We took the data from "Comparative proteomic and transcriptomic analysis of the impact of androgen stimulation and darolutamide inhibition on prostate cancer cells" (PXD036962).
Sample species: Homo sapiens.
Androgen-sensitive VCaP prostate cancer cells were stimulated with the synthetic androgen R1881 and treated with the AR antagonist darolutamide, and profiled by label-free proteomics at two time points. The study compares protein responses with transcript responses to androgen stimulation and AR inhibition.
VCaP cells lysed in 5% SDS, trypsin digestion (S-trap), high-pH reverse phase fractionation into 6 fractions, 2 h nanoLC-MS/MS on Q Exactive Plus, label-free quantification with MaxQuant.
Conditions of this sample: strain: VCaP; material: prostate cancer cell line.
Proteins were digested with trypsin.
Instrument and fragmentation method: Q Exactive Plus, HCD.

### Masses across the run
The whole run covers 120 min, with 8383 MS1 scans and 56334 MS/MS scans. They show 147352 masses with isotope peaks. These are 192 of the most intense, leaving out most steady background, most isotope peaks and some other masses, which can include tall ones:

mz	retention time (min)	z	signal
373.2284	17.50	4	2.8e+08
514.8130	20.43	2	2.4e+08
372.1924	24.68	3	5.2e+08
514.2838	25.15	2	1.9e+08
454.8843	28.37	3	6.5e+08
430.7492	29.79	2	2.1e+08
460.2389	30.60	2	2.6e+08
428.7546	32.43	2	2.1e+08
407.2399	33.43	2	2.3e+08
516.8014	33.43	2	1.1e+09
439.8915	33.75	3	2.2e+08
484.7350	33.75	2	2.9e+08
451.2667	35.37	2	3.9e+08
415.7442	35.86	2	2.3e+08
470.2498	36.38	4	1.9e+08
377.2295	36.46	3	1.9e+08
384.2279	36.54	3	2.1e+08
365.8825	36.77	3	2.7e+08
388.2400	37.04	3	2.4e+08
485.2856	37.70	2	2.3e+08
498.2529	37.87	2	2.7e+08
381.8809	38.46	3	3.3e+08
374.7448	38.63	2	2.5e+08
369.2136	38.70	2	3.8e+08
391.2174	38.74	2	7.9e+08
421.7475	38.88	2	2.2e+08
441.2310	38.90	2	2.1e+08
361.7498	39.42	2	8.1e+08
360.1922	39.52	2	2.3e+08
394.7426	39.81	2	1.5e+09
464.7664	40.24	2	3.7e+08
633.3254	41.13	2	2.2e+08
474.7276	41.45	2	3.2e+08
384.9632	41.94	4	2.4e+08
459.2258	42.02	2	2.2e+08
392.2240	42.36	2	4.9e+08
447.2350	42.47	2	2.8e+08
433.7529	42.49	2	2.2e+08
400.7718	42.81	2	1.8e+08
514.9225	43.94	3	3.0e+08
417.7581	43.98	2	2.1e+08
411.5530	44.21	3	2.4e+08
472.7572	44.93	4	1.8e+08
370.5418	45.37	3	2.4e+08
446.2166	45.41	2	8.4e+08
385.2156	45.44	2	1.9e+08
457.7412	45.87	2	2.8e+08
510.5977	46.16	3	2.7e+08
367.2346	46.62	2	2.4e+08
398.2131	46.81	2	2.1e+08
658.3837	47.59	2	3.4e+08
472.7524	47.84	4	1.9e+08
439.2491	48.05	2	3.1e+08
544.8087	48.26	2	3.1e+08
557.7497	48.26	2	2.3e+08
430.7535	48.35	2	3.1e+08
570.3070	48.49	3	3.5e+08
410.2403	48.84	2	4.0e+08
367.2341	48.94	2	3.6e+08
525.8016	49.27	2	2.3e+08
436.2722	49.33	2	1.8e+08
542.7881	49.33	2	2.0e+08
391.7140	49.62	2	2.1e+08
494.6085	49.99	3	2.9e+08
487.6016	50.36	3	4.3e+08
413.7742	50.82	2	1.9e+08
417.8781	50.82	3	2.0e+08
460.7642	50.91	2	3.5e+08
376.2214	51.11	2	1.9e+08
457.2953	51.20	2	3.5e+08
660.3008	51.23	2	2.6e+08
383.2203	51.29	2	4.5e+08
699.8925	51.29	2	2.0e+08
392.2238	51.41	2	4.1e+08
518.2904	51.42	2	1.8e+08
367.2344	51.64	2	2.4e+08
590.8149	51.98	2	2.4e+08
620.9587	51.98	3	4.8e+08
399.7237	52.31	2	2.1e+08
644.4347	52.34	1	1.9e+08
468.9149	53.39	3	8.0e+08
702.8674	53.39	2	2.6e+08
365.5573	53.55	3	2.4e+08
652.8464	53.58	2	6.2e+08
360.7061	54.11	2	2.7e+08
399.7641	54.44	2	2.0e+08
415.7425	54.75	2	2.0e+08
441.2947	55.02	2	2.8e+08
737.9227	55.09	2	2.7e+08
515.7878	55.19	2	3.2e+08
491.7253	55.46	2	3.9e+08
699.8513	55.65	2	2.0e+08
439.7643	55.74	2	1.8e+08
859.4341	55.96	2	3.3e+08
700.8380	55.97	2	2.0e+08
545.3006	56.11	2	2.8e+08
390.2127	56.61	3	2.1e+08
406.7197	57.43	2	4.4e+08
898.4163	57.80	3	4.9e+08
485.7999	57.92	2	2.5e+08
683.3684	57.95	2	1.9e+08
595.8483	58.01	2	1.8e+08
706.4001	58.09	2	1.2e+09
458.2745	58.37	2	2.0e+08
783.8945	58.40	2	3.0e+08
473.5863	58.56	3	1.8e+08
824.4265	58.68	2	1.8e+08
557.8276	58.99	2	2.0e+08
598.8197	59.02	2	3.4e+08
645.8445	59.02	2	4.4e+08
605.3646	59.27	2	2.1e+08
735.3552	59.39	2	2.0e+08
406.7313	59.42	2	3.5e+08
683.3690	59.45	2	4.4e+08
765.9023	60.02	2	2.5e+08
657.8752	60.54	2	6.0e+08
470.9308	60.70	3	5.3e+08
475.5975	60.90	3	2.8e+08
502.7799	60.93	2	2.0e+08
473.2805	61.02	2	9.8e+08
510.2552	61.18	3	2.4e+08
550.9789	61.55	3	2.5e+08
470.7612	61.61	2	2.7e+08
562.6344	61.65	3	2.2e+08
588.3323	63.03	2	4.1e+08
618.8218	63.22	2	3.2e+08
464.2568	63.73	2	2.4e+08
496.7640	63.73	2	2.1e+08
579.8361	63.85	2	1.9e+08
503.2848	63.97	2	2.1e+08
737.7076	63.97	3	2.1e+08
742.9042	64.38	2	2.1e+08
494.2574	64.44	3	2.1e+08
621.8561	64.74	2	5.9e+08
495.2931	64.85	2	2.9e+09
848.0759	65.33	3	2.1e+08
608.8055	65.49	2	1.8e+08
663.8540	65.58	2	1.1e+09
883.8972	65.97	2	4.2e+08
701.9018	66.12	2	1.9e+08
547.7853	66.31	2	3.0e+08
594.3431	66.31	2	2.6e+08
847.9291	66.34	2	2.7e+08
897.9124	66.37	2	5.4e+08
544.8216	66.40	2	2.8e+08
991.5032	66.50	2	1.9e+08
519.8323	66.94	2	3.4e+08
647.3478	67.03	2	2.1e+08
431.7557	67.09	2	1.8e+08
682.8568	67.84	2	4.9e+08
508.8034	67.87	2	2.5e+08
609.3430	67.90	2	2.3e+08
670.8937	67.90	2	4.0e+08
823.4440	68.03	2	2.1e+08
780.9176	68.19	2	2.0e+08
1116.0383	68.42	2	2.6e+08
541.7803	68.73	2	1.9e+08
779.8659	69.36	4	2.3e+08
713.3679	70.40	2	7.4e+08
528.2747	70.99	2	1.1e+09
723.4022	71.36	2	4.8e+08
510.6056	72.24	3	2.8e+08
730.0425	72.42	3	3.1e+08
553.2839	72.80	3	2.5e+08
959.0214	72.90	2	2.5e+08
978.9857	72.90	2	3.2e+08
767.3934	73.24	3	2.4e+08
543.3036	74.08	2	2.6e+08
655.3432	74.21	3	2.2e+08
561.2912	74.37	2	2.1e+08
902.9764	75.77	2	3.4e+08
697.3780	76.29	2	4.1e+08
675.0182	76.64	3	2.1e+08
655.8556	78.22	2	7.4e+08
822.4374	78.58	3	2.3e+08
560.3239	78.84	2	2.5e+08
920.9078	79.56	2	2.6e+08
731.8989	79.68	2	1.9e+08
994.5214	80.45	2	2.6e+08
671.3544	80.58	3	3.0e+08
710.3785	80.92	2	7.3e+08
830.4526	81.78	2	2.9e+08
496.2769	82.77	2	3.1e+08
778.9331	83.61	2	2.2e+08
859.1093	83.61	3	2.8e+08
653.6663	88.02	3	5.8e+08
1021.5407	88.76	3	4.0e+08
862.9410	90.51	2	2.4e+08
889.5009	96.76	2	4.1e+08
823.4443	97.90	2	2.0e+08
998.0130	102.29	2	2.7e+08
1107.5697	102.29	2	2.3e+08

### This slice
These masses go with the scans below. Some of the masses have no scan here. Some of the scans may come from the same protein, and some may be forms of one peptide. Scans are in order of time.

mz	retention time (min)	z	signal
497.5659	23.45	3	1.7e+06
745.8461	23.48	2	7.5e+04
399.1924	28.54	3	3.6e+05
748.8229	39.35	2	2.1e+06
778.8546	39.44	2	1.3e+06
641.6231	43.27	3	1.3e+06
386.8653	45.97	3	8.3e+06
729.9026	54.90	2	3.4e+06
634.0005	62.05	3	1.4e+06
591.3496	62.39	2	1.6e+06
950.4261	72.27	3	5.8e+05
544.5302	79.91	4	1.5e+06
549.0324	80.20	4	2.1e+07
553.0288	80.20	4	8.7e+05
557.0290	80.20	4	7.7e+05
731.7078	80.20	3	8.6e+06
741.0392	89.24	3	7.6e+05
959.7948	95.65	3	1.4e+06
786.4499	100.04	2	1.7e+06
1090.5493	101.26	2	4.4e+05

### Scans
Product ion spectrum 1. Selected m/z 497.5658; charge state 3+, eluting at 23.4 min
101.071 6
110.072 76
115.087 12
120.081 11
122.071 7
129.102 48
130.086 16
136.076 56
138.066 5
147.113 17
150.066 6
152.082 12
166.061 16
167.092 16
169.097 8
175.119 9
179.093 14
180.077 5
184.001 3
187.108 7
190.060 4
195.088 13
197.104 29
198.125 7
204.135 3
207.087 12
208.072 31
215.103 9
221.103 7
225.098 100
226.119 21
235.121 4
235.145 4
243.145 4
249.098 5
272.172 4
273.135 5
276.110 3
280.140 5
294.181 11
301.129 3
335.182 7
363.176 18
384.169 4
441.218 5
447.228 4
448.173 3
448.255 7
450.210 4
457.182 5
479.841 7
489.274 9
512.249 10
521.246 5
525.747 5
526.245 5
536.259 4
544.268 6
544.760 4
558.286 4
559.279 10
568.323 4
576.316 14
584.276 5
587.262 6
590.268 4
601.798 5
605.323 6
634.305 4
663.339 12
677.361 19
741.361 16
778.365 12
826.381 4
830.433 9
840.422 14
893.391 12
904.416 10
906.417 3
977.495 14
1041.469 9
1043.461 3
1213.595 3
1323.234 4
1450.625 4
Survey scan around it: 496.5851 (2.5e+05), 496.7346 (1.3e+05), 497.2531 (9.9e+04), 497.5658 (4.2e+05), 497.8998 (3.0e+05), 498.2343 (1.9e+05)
Peak labels: 101.071 [Imm-Q], 110.072 [Imm-H], 120.081 [Imm-F], 129.102 [y1-18], 130.086 [y1-17], 136.076 [Imm-Y], 147.113 [y1], 197.104 [a2], 198.125 [PQ-28 internal], 207.087 [b2-18], 225.098 [b2], 226.119 [PQ internal], 235.121 [HP internal], 273.135 [HY-28 internal], 294.181 [y2], 301.129 [HY internal], 363.176 [HPQ internal], 441.218 [y3], 448.255 [y4-64], 450.210 [b4], 512.249 [y4], 521.246 [y8^2], 525.747 [b9^2], 526.245 [PQHY internal], 576.316 [y5-64], 587.262 [b5], 677.361 [y6-64], 741.361 [y6], 840.422 [y7-64], 904.416 [y7], 1041.469 [y8]
First choice: SHPQHYTQAM(ox)FK
Probability: 99%
Protein: Phosphatidylinositol 4-kinase alpha (PI4KA, P42356)

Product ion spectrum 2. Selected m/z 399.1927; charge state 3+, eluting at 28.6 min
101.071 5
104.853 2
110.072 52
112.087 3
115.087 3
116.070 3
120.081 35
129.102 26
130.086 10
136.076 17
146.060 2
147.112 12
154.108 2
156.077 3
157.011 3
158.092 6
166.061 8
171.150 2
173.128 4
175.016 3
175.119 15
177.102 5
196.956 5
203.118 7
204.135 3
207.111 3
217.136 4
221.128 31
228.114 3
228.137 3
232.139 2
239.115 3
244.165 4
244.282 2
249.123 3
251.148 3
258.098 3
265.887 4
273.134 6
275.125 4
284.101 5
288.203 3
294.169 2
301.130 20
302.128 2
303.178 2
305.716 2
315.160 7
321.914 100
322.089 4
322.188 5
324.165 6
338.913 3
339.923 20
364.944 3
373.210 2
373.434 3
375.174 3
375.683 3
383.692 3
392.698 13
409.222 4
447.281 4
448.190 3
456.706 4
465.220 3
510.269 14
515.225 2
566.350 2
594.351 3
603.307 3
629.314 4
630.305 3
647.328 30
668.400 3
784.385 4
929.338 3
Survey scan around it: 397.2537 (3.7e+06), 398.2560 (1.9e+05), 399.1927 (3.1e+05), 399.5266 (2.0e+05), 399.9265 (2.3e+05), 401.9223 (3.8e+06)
Peak labels: 110.072 [Imm-H], 112.087 [Imm-R-17], 120.081 [Imm-F], 136.076 [Imm-Y], 158.092 [y1-17], 175.119 [y1], 221.128 [a2], 239.115 [HT internal], 249.123 [b2], 273.134 [YH-28 internal], 275.125 [b4^2], 301.130 [YH internal], 315.160 [y5-18^2], 322.188 [y2], 324.165 [y5^2], 383.692 [y6-18^2], 392.698 [y6^2], 409.222 [y3], 465.220 [y7-18^2], 510.269 [y4], 629.314 [y5-18], 630.305 [y5-17], 647.328 [y5], 784.385 [y6]
First choice: TFYHHTSFR
Probability: 99%
Protein: Zinc finger protein 823 (ZNF823, P16415)

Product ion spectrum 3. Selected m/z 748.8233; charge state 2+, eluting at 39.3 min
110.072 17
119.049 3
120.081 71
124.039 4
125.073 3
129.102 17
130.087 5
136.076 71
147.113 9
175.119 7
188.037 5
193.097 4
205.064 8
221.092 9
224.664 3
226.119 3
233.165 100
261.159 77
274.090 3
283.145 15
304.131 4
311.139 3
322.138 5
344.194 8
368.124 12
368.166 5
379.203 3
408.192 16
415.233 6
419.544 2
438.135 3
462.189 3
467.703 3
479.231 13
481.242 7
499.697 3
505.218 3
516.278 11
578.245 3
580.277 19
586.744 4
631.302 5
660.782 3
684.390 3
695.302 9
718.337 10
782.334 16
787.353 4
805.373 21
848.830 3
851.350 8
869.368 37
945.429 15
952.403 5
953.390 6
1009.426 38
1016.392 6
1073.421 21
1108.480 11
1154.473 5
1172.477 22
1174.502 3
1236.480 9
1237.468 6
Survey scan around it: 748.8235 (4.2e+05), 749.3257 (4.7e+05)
Peak labels: 120.081 [Imm-F], 129.102 [y1-18], 130.087 [y1-17], 136.076 [Imm-Y], 147.113 [y1], 193.097 [YG-28 internal], 205.064 [GM(ox) internal], 221.092 [YG internal], 233.165 [a2], 261.159 [b2], 283.145 [FY-28 internal], 311.139 [FY internal], 344.194 [y3-64], 408.192 [y3], 415.233 [y4-64], 479.231 [y4], 481.242 [b4], 499.697 [y9-18^2], 516.278 [y5-64], 580.277 [y5], 631.302 [y6-64], 695.302 [y6], 718.337 [y7-64], 782.334 [y7], 805.373 [y8-64], 851.350 [y8-18], 869.368 [y8], 952.403 [y9-64], 1009.426 [y10-64], 1016.392 [y9], 1073.421 [y10], 1236.480 [b11]
First choice: LFYGM(ox)SSDTAM(ox)NK
Probability: 99%
Protein: GMP reductase 1 (GMPR, P36959)

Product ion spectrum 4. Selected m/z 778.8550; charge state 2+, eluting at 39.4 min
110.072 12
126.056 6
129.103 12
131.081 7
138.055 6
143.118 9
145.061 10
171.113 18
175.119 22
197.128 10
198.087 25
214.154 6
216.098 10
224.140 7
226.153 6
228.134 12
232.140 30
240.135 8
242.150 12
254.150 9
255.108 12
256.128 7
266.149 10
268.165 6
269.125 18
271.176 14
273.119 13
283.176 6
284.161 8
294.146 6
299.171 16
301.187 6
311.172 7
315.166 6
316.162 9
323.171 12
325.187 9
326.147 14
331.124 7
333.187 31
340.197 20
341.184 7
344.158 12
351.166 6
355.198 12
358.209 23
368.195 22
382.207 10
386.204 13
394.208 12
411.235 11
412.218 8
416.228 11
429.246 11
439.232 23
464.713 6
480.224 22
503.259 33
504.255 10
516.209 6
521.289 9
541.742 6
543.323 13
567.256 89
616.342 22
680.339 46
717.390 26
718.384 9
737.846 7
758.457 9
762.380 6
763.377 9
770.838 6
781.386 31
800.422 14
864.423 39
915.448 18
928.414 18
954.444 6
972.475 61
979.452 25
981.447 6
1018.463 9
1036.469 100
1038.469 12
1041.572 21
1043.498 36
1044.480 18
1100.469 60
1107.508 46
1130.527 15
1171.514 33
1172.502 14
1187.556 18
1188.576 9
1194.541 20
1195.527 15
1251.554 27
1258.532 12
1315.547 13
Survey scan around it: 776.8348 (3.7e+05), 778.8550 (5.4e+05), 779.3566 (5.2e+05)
Peak labels: 175.119 [y1], 198.087 [GSA-18 internal], 214.154 [a3], 216.098 [GSA internal], 224.140 [b3-18], 228.134 [GLG internal], 232.140 [y2], 242.150 [b3], 271.176 [a4], 273.119 [GSAG internal], 299.171 [b4], 315.166 [GLGS internal], 316.162 [y3-17], 331.124 [SAGD internal], 333.187 [y3], 358.209 [a5], 368.195 [b5-18], 386.204 [b5], 416.228 [y4-64], 439.232 [b6-18], 464.713 [y8^2], 480.224 [y4], 503.259 [y5-64], 567.256 [y5], 616.342 [y6-64], 680.339 [y6], 717.390 [y7-64], 763.377 [y7-18], 781.386 [y7], 864.423 [y8-64], 928.414 [y8], 979.452 [y9-64], 1036.469 [y10-64], 1100.469 [y10], 1107.508 [y11-64], 1171.514 [y11], 1194.541 [y12-64], 1258.532 [y12], 1315.547 [y13]
First choice: AGLGSAGDM(ox)TLSM(ox)TGR
Probability: 99%
Protein: Coiled-coil domain-containing protein 9 (CCDC9, Q9Y3X0)

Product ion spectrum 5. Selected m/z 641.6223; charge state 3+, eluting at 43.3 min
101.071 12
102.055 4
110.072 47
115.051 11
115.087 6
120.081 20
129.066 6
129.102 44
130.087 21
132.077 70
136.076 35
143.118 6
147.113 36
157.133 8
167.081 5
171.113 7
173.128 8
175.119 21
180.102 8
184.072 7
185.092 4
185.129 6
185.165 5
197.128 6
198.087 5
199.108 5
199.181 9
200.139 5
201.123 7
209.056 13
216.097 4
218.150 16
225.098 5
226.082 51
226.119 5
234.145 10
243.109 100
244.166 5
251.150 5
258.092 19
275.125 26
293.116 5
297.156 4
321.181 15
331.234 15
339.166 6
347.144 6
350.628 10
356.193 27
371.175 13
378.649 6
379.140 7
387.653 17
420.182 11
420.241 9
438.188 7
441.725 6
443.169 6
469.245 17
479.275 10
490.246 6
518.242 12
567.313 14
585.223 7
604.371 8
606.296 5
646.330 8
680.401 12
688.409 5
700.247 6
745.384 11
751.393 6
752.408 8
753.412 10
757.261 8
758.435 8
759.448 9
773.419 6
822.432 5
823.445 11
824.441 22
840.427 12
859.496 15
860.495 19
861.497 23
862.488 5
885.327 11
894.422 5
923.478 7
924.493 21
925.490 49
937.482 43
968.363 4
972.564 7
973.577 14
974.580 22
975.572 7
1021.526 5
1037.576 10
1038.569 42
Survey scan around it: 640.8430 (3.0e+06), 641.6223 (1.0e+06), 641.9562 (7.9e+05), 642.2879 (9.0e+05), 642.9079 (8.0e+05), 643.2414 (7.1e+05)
Peak labels: 101.071 [Imm-Q], 110.072 [Imm-H], 120.081 [Imm-F], 129.102 [y1-18], 130.087 [y1-17], 136.076 [Imm-Y], 147.113 [y1], 234.145 [y2], 275.125 [b2], 293.116 [b4^2], 321.181 [y3], 350.628 [b5^2], 371.175 [PC(cam)L internal], 379.140 [b6^2], 420.182 [b3-18], 420.241 [y4], 438.188 [b3], 443.169 [b7^2], 469.245 [y8^2], 518.242 [PC(cam)LF internal], 567.313 [y5], 585.223 [b4], 680.401 [y6], 700.247 [b5], 840.427 [y7], 885.327 [b7], 937.482 [y8], 968.363 [b8-18]
First choice: HHYM(ox)DGQTPC(cam)LFVSSK
Probability: 99%
Protein: Mitochondrial Rho GTPase 2 (RHOT2, Q8IXI1)

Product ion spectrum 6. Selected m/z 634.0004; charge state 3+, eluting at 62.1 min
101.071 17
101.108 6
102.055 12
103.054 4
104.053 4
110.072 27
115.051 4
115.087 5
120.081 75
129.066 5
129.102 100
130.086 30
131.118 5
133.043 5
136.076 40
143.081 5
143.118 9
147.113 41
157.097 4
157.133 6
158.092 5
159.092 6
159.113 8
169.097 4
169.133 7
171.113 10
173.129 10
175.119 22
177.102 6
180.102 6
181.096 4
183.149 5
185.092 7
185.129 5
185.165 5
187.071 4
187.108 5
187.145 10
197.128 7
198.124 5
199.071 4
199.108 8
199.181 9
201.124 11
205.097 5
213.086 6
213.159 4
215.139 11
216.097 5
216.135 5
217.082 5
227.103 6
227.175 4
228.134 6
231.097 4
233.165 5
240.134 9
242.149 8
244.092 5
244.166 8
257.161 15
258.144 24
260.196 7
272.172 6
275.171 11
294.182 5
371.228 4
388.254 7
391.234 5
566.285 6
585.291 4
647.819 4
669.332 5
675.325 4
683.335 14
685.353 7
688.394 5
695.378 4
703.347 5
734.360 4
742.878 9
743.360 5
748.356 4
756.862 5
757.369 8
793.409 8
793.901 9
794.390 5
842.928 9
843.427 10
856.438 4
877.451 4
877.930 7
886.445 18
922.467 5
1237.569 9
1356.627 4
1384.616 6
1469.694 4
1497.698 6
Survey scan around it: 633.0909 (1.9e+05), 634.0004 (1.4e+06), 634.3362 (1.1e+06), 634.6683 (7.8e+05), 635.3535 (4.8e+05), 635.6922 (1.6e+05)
Peak labels: 101.071 [Imm-Q], 101.108 [a1], 102.055 [Imm-E], 120.081 [Imm-F], 129.102 [y1-18], 130.086 [y1-17], 136.076 [Imm-Y], 147.113 [y1], 198.124 [b2-18], 199.108 [b2-17], 216.135 [b2], 257.161 [y2-18], 258.144 [y2-17], 275.171 [y2], 371.228 [y3-17], 388.254 [y3], 566.285 [b10^2], 585.291 [y9^2], 647.819 [b11^2], 683.335 [b12^2], 685.353 [y11^2], 734.360 [y12-17^2], 742.878 [y12^2], 748.356 [b13-17^2], 756.862 [b13^2], 757.369 [b13^2 M+1], 793.409 [y13^2], 842.928 [y14^2], 843.427 [y14^2 M+1], 877.451 [b15^2], 877.930 [y15-17^2], 886.445 [y15^2]
First choice: KSVTDSIRDEYAFLQK
Probability: 99%
Protein: Dynamin-1-like protein (DNM1L, O00429)

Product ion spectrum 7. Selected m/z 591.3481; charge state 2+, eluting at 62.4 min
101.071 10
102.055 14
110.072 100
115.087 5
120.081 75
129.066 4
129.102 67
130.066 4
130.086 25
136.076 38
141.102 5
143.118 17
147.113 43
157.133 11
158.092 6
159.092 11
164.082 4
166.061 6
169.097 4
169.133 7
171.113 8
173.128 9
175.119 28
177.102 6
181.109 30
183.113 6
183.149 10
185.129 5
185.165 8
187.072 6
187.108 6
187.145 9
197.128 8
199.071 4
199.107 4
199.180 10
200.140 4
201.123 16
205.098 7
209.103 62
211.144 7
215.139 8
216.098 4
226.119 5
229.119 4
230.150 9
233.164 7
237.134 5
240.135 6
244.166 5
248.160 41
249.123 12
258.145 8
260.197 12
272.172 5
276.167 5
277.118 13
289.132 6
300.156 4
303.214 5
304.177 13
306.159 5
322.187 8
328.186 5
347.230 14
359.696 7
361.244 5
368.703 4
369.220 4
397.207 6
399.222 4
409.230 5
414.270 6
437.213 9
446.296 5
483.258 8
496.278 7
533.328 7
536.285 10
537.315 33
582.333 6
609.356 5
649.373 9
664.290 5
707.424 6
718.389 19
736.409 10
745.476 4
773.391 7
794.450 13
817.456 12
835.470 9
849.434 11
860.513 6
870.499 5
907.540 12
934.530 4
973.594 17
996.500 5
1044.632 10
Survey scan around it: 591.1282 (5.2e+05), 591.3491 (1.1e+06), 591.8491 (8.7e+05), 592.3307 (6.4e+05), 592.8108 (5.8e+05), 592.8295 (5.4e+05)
Peak labels: 110.072 [Imm-H], 129.102 [y1-18], 130.086 [y1-17], 147.113 [y1], 157.133 [AL-28 internal], 169.097 [SV-18 internal], 173.128 [LS-28 internal], 181.109 [a2], 183.113 [LS-18 internal], 185.129 [AL internal], 187.108 [SV internal], 201.123 [LS internal], 209.103 [b2], 229.119 [LD internal], 230.150 [y2-18], 248.160 [y2], 300.156 [ALD internal], 304.177 [b3-18], 322.187 [b3], 328.186 [LDV internal], 347.230 [y3], 359.696 [b7-18^2], 368.703 [b7^2], 399.222 [ALDV internal], 409.230 [b8-18^2], 437.213 [b4], 446.296 [y4], 533.328 [y5], 536.285 [b5], 582.333 [parent-18^2], 649.373 [b6], 718.389 [b7-18], 736.409 [b7], 745.476 [y7], 817.456 [b8-18], 835.470 [b8], 860.513 [y8], 934.530 [b9], 973.594 [y9], 1044.632 [y10]
First choice: HALDVLSVVTK
Probability: 99%
Protein: Inhibitor of Bruton tyrosine kinase (IBTK, Q9P2D0)

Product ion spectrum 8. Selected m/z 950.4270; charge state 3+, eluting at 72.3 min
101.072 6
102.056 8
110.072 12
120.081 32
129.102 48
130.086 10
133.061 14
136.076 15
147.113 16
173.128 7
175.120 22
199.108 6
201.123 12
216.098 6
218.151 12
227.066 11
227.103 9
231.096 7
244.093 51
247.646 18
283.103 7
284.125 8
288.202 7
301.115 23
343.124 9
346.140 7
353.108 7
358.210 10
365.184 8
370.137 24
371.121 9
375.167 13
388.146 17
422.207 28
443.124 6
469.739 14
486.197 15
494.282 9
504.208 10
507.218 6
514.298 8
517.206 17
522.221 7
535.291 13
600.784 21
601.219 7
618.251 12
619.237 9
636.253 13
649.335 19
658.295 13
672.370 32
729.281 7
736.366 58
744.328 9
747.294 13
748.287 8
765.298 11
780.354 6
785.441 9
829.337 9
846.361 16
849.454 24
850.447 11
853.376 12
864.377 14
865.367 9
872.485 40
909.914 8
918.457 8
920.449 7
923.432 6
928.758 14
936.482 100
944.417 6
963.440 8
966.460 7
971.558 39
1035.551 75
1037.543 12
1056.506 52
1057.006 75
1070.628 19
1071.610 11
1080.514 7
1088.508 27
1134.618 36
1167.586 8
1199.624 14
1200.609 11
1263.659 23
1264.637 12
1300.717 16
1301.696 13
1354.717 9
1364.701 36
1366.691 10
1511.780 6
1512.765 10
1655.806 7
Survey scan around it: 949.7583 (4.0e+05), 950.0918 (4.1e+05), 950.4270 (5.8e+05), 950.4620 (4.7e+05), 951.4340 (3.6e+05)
Peak labels: 102.056 [Imm-E], 120.081 [Imm-F], 136.076 [Imm-Y], 175.120 [y1], 247.646 [y3^2], 469.739 [y7^2], 494.282 [y3], 507.218 [b9-17^2], 600.784 [y9^2], 658.295 [y10^2], 744.328 [y12^2], 853.376 [y14^2], 909.914 [y15^2], 920.449 [y7-18], 944.417 [parent-17^3], 966.460 [y16^2], 1056.506 [y18-64^2], 1057.006 [y18-64^2 M+1], 1088.508 [y18^2]
First choice: C(cam)PEGTKPM(ox)LIFAGDDFDVTEDYRR with an M+1 precursor
Probability: 90%
Protein: Ribosome production factor 2 homolog (RPF2, Q9H7B2)

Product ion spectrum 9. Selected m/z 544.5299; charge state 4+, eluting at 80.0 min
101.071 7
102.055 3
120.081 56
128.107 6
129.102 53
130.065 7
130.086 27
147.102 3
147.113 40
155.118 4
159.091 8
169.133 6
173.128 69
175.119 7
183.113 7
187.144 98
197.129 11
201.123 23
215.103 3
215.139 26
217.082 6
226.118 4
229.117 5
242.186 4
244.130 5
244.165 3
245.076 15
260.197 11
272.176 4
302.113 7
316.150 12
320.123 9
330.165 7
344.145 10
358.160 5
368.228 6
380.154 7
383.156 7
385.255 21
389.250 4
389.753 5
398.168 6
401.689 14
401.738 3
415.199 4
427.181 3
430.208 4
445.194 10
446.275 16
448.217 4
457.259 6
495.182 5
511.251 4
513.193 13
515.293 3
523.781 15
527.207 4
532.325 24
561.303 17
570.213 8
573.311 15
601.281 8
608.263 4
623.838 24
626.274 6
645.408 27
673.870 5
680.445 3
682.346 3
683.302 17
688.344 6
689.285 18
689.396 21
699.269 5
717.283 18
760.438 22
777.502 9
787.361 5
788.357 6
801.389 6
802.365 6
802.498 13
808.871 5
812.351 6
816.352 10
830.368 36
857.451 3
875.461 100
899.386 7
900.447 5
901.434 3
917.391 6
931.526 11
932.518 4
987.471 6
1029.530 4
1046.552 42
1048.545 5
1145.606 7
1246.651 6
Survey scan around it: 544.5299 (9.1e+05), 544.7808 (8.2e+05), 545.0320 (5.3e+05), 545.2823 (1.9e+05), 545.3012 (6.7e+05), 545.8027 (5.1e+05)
Peak labels: 102.055 [Imm-E], 120.081 [Imm-F], 129.102 [y1-18], 130.086 [y1-17], 147.113 [y1], 159.091 [Imm-W], 201.123 [a2], 229.117 [b2], 242.186 [y2-18], 260.197 [y2], 316.150 [TVD internal], 320.123 [DGF internal], 344.145 [VDE internal], 358.160 [DEL internal], 383.156 [b4], 398.168 [DGD(-h2o)K internal], 401.738 [y6^2], 415.199 [DWI internal], 430.208 [KDW internal], 445.194 [TVDE internal], 446.275 [y3], 448.217 [KDGF internal], 457.259 [y7-18^2], 511.251 [b5], 523.781 [y8^2], 561.303 [y4], 573.311 [y9^2], 608.263 [b6-18], 623.838 [y10^2], 626.274 [b6], 683.302 [b7], 689.396 [y5], 812.351 [b8-18], 830.368 [b8], 931.526 [y7], 1029.530 [y8-17], 1046.552 [y8], 1145.606 [y9], 1246.651 [y10]
First choice: IDGD(-h2o)KDGFVTVDELKDWIK
Probability: 70%
Also possible: IDGDKD(-h2o)GFVTVDELKDWIK (15%); ID(-h2o)GDKDGFVTVDELKDWIK (5%)
Protein: Calumenin (CALU, O43852)

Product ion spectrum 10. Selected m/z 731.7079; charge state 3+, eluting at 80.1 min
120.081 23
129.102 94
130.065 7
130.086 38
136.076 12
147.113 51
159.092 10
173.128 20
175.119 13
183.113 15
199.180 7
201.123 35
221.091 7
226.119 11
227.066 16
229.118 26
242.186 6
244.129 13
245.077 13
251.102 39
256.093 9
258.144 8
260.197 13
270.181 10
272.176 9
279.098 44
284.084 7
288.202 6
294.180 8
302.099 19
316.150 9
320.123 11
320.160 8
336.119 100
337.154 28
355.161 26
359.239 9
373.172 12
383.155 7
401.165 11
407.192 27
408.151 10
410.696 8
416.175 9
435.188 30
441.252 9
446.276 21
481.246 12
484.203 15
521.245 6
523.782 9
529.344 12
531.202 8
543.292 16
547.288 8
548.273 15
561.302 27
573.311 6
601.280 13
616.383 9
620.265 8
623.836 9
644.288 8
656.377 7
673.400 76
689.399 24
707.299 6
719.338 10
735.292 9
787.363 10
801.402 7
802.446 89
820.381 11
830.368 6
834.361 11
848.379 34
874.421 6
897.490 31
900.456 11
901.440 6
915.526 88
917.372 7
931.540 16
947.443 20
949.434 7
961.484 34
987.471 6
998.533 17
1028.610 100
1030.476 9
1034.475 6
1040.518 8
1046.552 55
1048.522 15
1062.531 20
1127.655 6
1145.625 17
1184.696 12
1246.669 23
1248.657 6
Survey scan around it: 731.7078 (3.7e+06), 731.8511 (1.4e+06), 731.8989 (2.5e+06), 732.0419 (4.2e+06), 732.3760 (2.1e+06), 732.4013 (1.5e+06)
Peak labels: 120.081 [Imm-F], 129.102 [y1-18], 130.086 [y1-17], 147.113 [y1], 159.092 [Imm-W], 201.123 [a2], 229.118 [b2], 242.186 [y2-18], 258.144 [a3], 260.197 [y2], 316.150 [TVD internal], 320.123 [DGF internal], 373.172 [a4], 383.155 [b4-18], 401.165 [b4], 416.175 [b8-17^2], 446.276 [y3], 523.782 [y8^2], 543.292 [y4-18], 561.302 [y4], 573.311 [y9^2], 623.836 [y10^2], 644.288 [b6], 689.399 [y5], 820.381 [a8], 830.368 [b8-18], 848.379 [b8], 874.421 [b16^2], 947.443 [b9], 1030.476 [b10-18], 1040.518 [y18^2], 1046.552 [y8], 1145.625 [y9], 1246.669 [y10]
First choice: IDGDKDGFVTVDELKDWIK
Probability: 99%
Protein: Calumenin (CALU, O43852)
Looks chimeric with: DYGVLLEGSGLALR (2+), giving 175.119 [y1], 279.098 [b2], 288.202 [y2], 336.119 [b3], 359.239 [y3], 435.188 [b4], 529.344 [y5], 548.273 [b5], 673.400 [y7], 802.446 [y8], 915.526 [y9], 1028.610 [y10], 1184.696 [y12]

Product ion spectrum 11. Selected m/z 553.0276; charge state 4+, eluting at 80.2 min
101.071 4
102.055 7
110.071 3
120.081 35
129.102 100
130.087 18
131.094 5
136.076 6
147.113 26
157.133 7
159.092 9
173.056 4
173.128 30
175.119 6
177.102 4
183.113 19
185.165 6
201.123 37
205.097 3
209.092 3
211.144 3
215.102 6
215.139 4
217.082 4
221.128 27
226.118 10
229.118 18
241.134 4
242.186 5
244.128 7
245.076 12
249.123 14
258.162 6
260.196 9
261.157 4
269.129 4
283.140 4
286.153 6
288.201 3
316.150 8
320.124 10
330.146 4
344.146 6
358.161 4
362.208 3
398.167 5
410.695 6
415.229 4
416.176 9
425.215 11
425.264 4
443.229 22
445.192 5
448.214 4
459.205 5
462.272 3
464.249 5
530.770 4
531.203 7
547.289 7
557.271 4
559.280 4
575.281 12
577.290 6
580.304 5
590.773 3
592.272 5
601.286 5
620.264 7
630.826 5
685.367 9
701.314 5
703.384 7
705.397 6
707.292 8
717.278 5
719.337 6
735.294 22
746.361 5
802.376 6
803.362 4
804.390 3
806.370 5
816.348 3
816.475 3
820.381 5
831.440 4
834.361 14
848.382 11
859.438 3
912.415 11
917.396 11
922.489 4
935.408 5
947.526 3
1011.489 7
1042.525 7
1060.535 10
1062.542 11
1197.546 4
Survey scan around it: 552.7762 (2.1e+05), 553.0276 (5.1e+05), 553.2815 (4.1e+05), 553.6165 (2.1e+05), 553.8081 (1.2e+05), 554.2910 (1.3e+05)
Against scan 10, this peptide measures about 15.98 Da heavier. Recurring here: that scan's b2, b8, y1 and y2. Shifted by that mass: scan 10's y4 to 577.290, y8 to 1062.542.
Peak labels: 102.055 [Imm-E], 120.081 [Imm-F], 129.102 [y1-18], 130.087 [y1-17], 147.113 [y1], 159.092 [Imm-W], 201.123 [a2], 229.118 [b2], 242.186 [y2-18], 260.196 [y2], 316.150 [TVD internal], 320.124 [DGF internal], 344.146 [VDE internal], 358.161 [DEL internal], 416.176 [b8-17^2], 445.192 [TVDE internal], 462.272 [y3], 559.280 [y4-18], 577.290 [y4], 701.314 [b7], 705.397 [y5], 820.381 [a8], 848.382 [b8], 947.526 [y7], 1062.542 [y8]
First choice: IDGDKDGFVTVDELKDW(ox)IK
Probability: 90%
Protein: Calumenin (CALU, O43852)

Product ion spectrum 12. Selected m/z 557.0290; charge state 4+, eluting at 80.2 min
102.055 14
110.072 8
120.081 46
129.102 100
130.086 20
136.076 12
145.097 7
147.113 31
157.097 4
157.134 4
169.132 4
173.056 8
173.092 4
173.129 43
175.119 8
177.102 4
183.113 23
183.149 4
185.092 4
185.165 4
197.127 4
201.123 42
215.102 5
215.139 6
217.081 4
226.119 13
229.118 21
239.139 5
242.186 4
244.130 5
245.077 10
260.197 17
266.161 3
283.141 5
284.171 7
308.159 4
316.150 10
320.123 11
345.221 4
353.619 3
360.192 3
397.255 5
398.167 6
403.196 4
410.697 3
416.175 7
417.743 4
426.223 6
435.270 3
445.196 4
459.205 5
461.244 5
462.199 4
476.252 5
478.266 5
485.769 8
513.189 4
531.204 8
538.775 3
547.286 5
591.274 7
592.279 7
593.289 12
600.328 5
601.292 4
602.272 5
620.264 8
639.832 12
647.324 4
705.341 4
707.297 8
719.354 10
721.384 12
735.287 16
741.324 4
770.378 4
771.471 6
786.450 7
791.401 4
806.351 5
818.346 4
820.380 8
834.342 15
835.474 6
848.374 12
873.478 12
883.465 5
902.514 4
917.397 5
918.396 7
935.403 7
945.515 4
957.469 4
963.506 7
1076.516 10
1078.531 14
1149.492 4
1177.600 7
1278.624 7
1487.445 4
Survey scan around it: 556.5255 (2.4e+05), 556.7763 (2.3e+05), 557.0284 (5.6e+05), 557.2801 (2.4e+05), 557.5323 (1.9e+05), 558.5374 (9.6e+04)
Against scan 10, the neutral mass is about 31.99 Da heavier. Recurring here: scan 10's b2, b8, y1 and y2. Shifted by that mass: scan 10's y3 to 478.266, y4 to 593.289, y5 to 721.384, y8 to 1078.531, y9 to 1177.600.
Peak labels: 102.055 [Imm-E], 120.081 [Imm-F], 129.102 [y1-18], 130.086 [y1-17], 147.113 [y1], 201.123 [a2], 229.118 [b2], 242.186 [y2-18], 260.197 [y2], 316.150 [TVD internal], 320.123 [DGF internal], 360.192 [y8^3], 416.175 [b8-17^2], 417.743 [y6^2], 461.244 [y3-17], 462.199 [KDW(diox) internal], 478.266 [y3], 593.289 [y4], 639.832 [y10^2], 647.324 [y16^3], 721.384 [y5], 791.401 [y13^2], 820.380 [a8], 848.374 [b8], 945.515 [y7-18], 963.506 [y7], 1078.531 [y8], 1177.600 [y9]
First choice: IDGDKDGFVTVDELKDW(diox)IK
Probability: 90%
Protein: Calumenin (CALU, O43852)

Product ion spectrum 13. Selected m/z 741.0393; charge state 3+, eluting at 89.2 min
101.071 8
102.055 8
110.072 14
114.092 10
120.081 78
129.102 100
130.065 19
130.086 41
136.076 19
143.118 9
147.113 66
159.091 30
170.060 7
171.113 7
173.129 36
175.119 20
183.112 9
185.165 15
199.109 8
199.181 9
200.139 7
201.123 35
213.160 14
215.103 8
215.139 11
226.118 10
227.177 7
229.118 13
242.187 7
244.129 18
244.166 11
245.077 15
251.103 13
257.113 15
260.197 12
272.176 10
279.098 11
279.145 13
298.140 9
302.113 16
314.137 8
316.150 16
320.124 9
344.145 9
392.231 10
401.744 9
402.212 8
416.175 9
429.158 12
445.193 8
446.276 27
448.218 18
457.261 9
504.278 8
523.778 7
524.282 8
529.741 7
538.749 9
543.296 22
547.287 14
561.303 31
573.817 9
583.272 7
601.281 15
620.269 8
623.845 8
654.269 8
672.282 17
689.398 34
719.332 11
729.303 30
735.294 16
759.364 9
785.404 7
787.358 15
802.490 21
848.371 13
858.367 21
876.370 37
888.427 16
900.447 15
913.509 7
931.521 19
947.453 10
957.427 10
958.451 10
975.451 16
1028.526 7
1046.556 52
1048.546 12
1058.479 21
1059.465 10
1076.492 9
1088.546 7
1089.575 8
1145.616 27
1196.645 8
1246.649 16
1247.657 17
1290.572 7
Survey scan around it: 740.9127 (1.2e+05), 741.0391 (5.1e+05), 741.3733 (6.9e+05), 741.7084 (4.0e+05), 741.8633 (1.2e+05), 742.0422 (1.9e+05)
Against scan 10, the neutral mass is about 27.99 Da heavier. The peaks in common include scan 10's y3, y4, y5, y8, y8^2, y9, y10 and y10^2. Shifted by that mass: scan 10's b2 to 257.113, b4 to 429.158, b6 to 672.282, b8 to 876.370, b9 to 975.451.
Peak labels: 102.055 [Imm-E], 114.092 [a1], 120.081 [Imm-F], 129.102 [y1-18], 130.086 [y1-17], 147.113 [y1], 159.091 [Imm-W], 173.129 [VT-28 internal], 183.112 [VT-18 internal], 201.123 [VT internal], 215.103 [VD internal], 229.118 [a2], 242.187 [y2-18], 244.129 [DK internal], 245.077 [DE internal], 257.113 [b2], 260.197 [y2], 298.140 [TVD-18 internal], 302.113 [DW internal], 314.137 [b3], 316.150 [TVD internal], 320.124 [DGF internal], 344.145 [VDE internal], 401.744 [y6^2], 416.175 [DGDK internal], 429.158 [b4], 445.193 [TVDE internal], 446.276 [y3], 448.218 [KDGF internal], 457.261 [y7-18^2], 523.778 [y8^2], 524.282 [y8^2 M+1], 529.741 [b10-18^2], 538.749 [b10^2], 543.296 [y4-18], 561.303 [y4], 623.845 [y10^2], 654.269 [b6-18], 672.282 [b6], 689.398 [y5], 729.303 [b7], 802.490 [y6], 858.367 [b8-18], 876.370 [b8], 888.427 [b16^2], 913.509 [y7-18], 931.521 [y7], 957.427 [b9-18], 975.451 [b9], 1028.526 [y8-18], 1046.556 [y8], 1058.479 [b10-18], 1059.465 [b10-17], 1076.492 [b10], 1145.616 [y9], 1246.649 [y10], 1247.657 [y10 M+1], 1290.572 [b12]
First choice: (fo)-IDGDKDGFVTVDELKDWIK
Probability: 80%
Also possible: none of these (20%)
Protein: Calumenin (CALU, O43852), if the peptide is right

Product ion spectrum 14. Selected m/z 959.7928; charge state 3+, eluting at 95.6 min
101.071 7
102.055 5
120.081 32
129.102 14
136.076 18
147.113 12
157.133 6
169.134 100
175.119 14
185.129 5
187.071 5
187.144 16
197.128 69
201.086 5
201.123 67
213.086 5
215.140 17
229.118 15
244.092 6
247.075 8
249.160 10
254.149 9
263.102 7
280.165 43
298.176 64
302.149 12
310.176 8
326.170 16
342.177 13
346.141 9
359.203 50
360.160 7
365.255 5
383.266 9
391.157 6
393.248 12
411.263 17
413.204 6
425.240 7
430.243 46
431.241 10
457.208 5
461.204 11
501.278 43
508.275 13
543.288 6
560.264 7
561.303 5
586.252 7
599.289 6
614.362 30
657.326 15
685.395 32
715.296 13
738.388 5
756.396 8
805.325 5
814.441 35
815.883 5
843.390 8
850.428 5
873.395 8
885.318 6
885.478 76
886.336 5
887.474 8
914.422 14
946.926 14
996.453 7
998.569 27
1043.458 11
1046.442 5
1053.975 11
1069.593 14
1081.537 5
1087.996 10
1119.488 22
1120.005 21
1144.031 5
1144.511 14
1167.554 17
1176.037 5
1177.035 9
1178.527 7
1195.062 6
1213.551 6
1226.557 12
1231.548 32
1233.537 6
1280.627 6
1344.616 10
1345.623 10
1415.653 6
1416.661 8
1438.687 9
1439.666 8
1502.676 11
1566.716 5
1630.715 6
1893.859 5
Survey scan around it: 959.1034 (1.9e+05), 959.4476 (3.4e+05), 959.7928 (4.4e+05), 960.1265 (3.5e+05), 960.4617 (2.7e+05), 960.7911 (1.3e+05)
Peak labels: 101.071 [Imm-Q], 102.055 [Imm-E], 120.081 [Imm-F], 129.102 [y1-18], 136.076 [Imm-Y], 147.113 [y1], 201.123 [a2], 229.118 [b2], 298.176 [a3], 310.176 [y2], 326.170 [b3], 346.141 [MDV internal], 360.160 [IMD internal], 391.157 [FDQ internal], 425.240 [b4], 457.208 [y3], 461.204 [TIMD internal], 508.275 [b5-18], 586.252 [y4], 657.326 [PVTIMD internal], 715.296 [y5], 815.883 [y14^2], 843.390 [y6], 850.428 [y7-64], 873.395 [y15^2], 914.422 [y7], 946.926 [y16^2], 996.453 [y17^2], 1043.458 [y8], 1053.975 [y18^2], 1081.537 [b20^2], 1119.488 [y19^2], 1144.031 [y20-64^2], 1144.511 [y9], 1167.554 [y10-64], 1176.037 [y20^2], 1213.551 [y10-18], 1226.557 [y21^2], 1231.548 [y10], 1280.627 [y11-64], 1344.616 [y11], 1345.623 [y11 M+1], 1415.653 [y12], 1416.661 [y12 M+1], 1502.676 [y13]
First choice: DIPVTIMDVFDQSALSTEAKEEM(ox)YK with an M+1 precursor
Probability: 99%
Protein: Maspardin (SPG21, Q9NZD8)

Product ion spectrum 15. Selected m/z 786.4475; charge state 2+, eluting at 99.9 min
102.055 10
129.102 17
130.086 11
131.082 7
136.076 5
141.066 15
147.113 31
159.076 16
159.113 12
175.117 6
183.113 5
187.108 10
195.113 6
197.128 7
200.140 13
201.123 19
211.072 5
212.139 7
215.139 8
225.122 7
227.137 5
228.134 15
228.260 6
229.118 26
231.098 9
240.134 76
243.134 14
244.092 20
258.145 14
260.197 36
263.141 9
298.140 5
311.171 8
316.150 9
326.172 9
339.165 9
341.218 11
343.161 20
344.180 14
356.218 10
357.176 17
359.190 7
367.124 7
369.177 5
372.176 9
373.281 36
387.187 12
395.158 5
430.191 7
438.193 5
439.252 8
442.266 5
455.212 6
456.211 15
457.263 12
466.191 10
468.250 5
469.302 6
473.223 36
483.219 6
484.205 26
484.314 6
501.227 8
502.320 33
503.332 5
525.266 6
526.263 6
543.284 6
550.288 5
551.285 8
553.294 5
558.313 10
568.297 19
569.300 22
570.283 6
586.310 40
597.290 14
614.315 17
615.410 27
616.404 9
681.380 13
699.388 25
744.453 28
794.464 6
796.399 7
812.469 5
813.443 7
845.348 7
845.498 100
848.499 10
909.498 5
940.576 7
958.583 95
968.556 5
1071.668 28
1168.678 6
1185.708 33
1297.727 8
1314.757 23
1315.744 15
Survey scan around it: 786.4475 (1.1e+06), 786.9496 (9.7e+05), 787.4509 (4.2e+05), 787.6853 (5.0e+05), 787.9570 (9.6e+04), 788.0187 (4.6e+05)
Peak labels: 102.055 [Imm-E], 129.102 [y1-18], 130.086 [y1-17], 131.082 [a2], 141.066 [b2-18], 147.113 [y1], 159.076 [b2], 159.113 [SV-28 internal], 187.108 [SV internal], 197.128 [LT-18 internal], 200.140 [NL-28 internal], 201.123 [VE-28 internal], 215.139 [LT internal], 225.122 [EI-18 internal], 228.134 [NL internal], 229.118 [VE internal], 231.098 [TE internal], 240.134 [b3-18], 243.134 [EI internal], 244.092 [EN internal], 258.145 [b3], 260.197 [y2], 298.140 [SVE-18 internal], 316.150 [SVE internal], 326.172 [LTE-18 internal], 339.165 [ENL-18 internal], 341.218 [NLL internal], 343.161 [VEN internal], 344.180 [LTE internal], 356.218 [IEI internal], 357.176 [ENL internal], 359.190 [a4], 369.177 [b4-18], 372.176 [EIE internal], 373.281 [y3], 387.187 [b4], 430.191 [SVEN internal], 442.266 [NLLT internal], 457.263 [LLTE internal], 469.302 [IEIL internal], 473.223 [TEIE internal], 483.219 [b5-18], 484.205 [b5-17], 484.314 [y4-18], 501.227 [b5], 502.320 [y4], 597.290 [b6-17], 614.315 [b6], 615.410 [y5], 744.453 [y6], 845.498 [y7], 940.576 [y8-18], 958.583 [y8], 1071.668 [y9], 1168.678 [y10-17], 1185.708 [y10], 1297.727 [y11-17], 1314.757 [y11]
First choice: ASVENLLTEIEILK
Probability: 99%
Protein: Serine/threonine-protein kinase ULK3 (ULK3, Q6PHR2)

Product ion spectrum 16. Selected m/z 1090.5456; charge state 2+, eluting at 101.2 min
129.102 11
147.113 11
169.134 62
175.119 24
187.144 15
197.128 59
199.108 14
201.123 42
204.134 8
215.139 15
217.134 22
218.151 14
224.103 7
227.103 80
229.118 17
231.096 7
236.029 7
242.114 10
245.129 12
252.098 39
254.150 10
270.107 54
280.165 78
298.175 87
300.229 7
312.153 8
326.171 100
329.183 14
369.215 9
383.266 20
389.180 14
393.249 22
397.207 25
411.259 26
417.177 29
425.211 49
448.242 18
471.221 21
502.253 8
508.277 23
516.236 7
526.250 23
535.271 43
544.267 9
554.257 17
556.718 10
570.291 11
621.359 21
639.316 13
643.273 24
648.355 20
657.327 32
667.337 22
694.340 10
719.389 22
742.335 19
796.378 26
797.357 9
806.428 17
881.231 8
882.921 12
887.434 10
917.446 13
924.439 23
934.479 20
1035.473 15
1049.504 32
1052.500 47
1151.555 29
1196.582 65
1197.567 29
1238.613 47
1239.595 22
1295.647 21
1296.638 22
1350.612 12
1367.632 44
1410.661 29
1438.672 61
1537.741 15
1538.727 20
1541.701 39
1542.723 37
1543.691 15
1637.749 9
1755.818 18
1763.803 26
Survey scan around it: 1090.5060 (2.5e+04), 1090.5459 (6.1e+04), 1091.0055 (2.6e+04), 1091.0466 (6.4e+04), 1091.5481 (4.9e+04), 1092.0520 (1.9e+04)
Peak labels: 129.102 [y1-18], 147.113 [y1], 201.123 [a2], 218.151 [y2], 229.118 [b2], 298.175 [a3], 326.171 [b3], 329.183 [y3-18], 411.259 [IPVT internal], 448.242 [y4], 508.277 [b5-18], 535.271 [y5], 621.359 [b6-18], 639.316 [y12-18^2], 648.355 [y6], 657.327 [PVTIMD internal], 719.389 [y7], 806.428 [y8], 917.446 [y9-17], 934.479 [y9], 1049.504 [y10], 1196.582 [y11], 1295.647 [y12], 1410.661 [y13], 1541.701 [y14], 1637.749 [y15-17], 1755.818 [y16]
First choice: DIPVTIMDVFDQSALSTEAK
Probability: 99%
Protein: Maspardin (SPG21, Q9NZD8)

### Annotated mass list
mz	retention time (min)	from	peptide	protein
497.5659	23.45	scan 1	SHPQHYTQAM(ox)FK	PI4KA
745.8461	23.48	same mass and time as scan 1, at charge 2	SHPQHYTQAM(ox)FK	PI4KA
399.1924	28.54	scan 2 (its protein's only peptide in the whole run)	TFYHHTSFR	ZNF823 (rests on one peptide)
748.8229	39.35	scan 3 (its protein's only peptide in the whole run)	LFYGM(ox)SSDTAM(ox)NK	GMPR (rests on one peptide)
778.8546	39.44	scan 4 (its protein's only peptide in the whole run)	AGLGSAGDM(ox)TLSM(ox)TGR	CCDC9 (rests on one peptide)
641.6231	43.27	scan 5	HHYM(ox)DGQTPC(cam)LFVSSK	RHOT2
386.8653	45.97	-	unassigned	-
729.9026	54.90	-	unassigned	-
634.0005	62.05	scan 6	KSVTDSIRDEYAFLQK	DNM1L
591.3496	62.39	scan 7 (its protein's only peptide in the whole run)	HALDVLSVVTK	IBTK (rests on one peptide)
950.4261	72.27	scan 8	C(cam)PEGTKPM(ox)LIFAGDDFDVTEDYRR with an M+1 precursor	RPF2
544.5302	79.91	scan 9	IDGD(-h2o)KDGFVTVDELKDWIK (site uncertain)	CALU
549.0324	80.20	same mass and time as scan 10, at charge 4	IDGDKDGFVTVDELKDWIK	CALU
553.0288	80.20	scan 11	IDGDKDGFVTVDELKDW(ox)IK	CALU
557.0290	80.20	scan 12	IDGDKDGFVTVDELKDW(diox)IK	CALU
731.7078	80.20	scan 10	IDGDKDGFVTVDELKDWIK	CALU
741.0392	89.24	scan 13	(fo)-IDGDKDGFVTVDELKDWIK (uncertain)	CALU, if the peptide is right
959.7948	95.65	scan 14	DIPVTIMDVFDQSALSTEAKEEM(ox)YK with an M+1 precursor	SPG21
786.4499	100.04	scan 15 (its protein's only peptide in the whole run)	ASVENLLTEIEILK	ULK3 (rests on one peptide)
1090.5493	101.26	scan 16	DIPVTIMDVFDQSALSTEAK	SPG21

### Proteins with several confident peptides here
- Scans 14 and 16: 2 peptides of Maspardin (SPG21, Q9NZD8). These scans cover residues 216-240 of its 308 residues.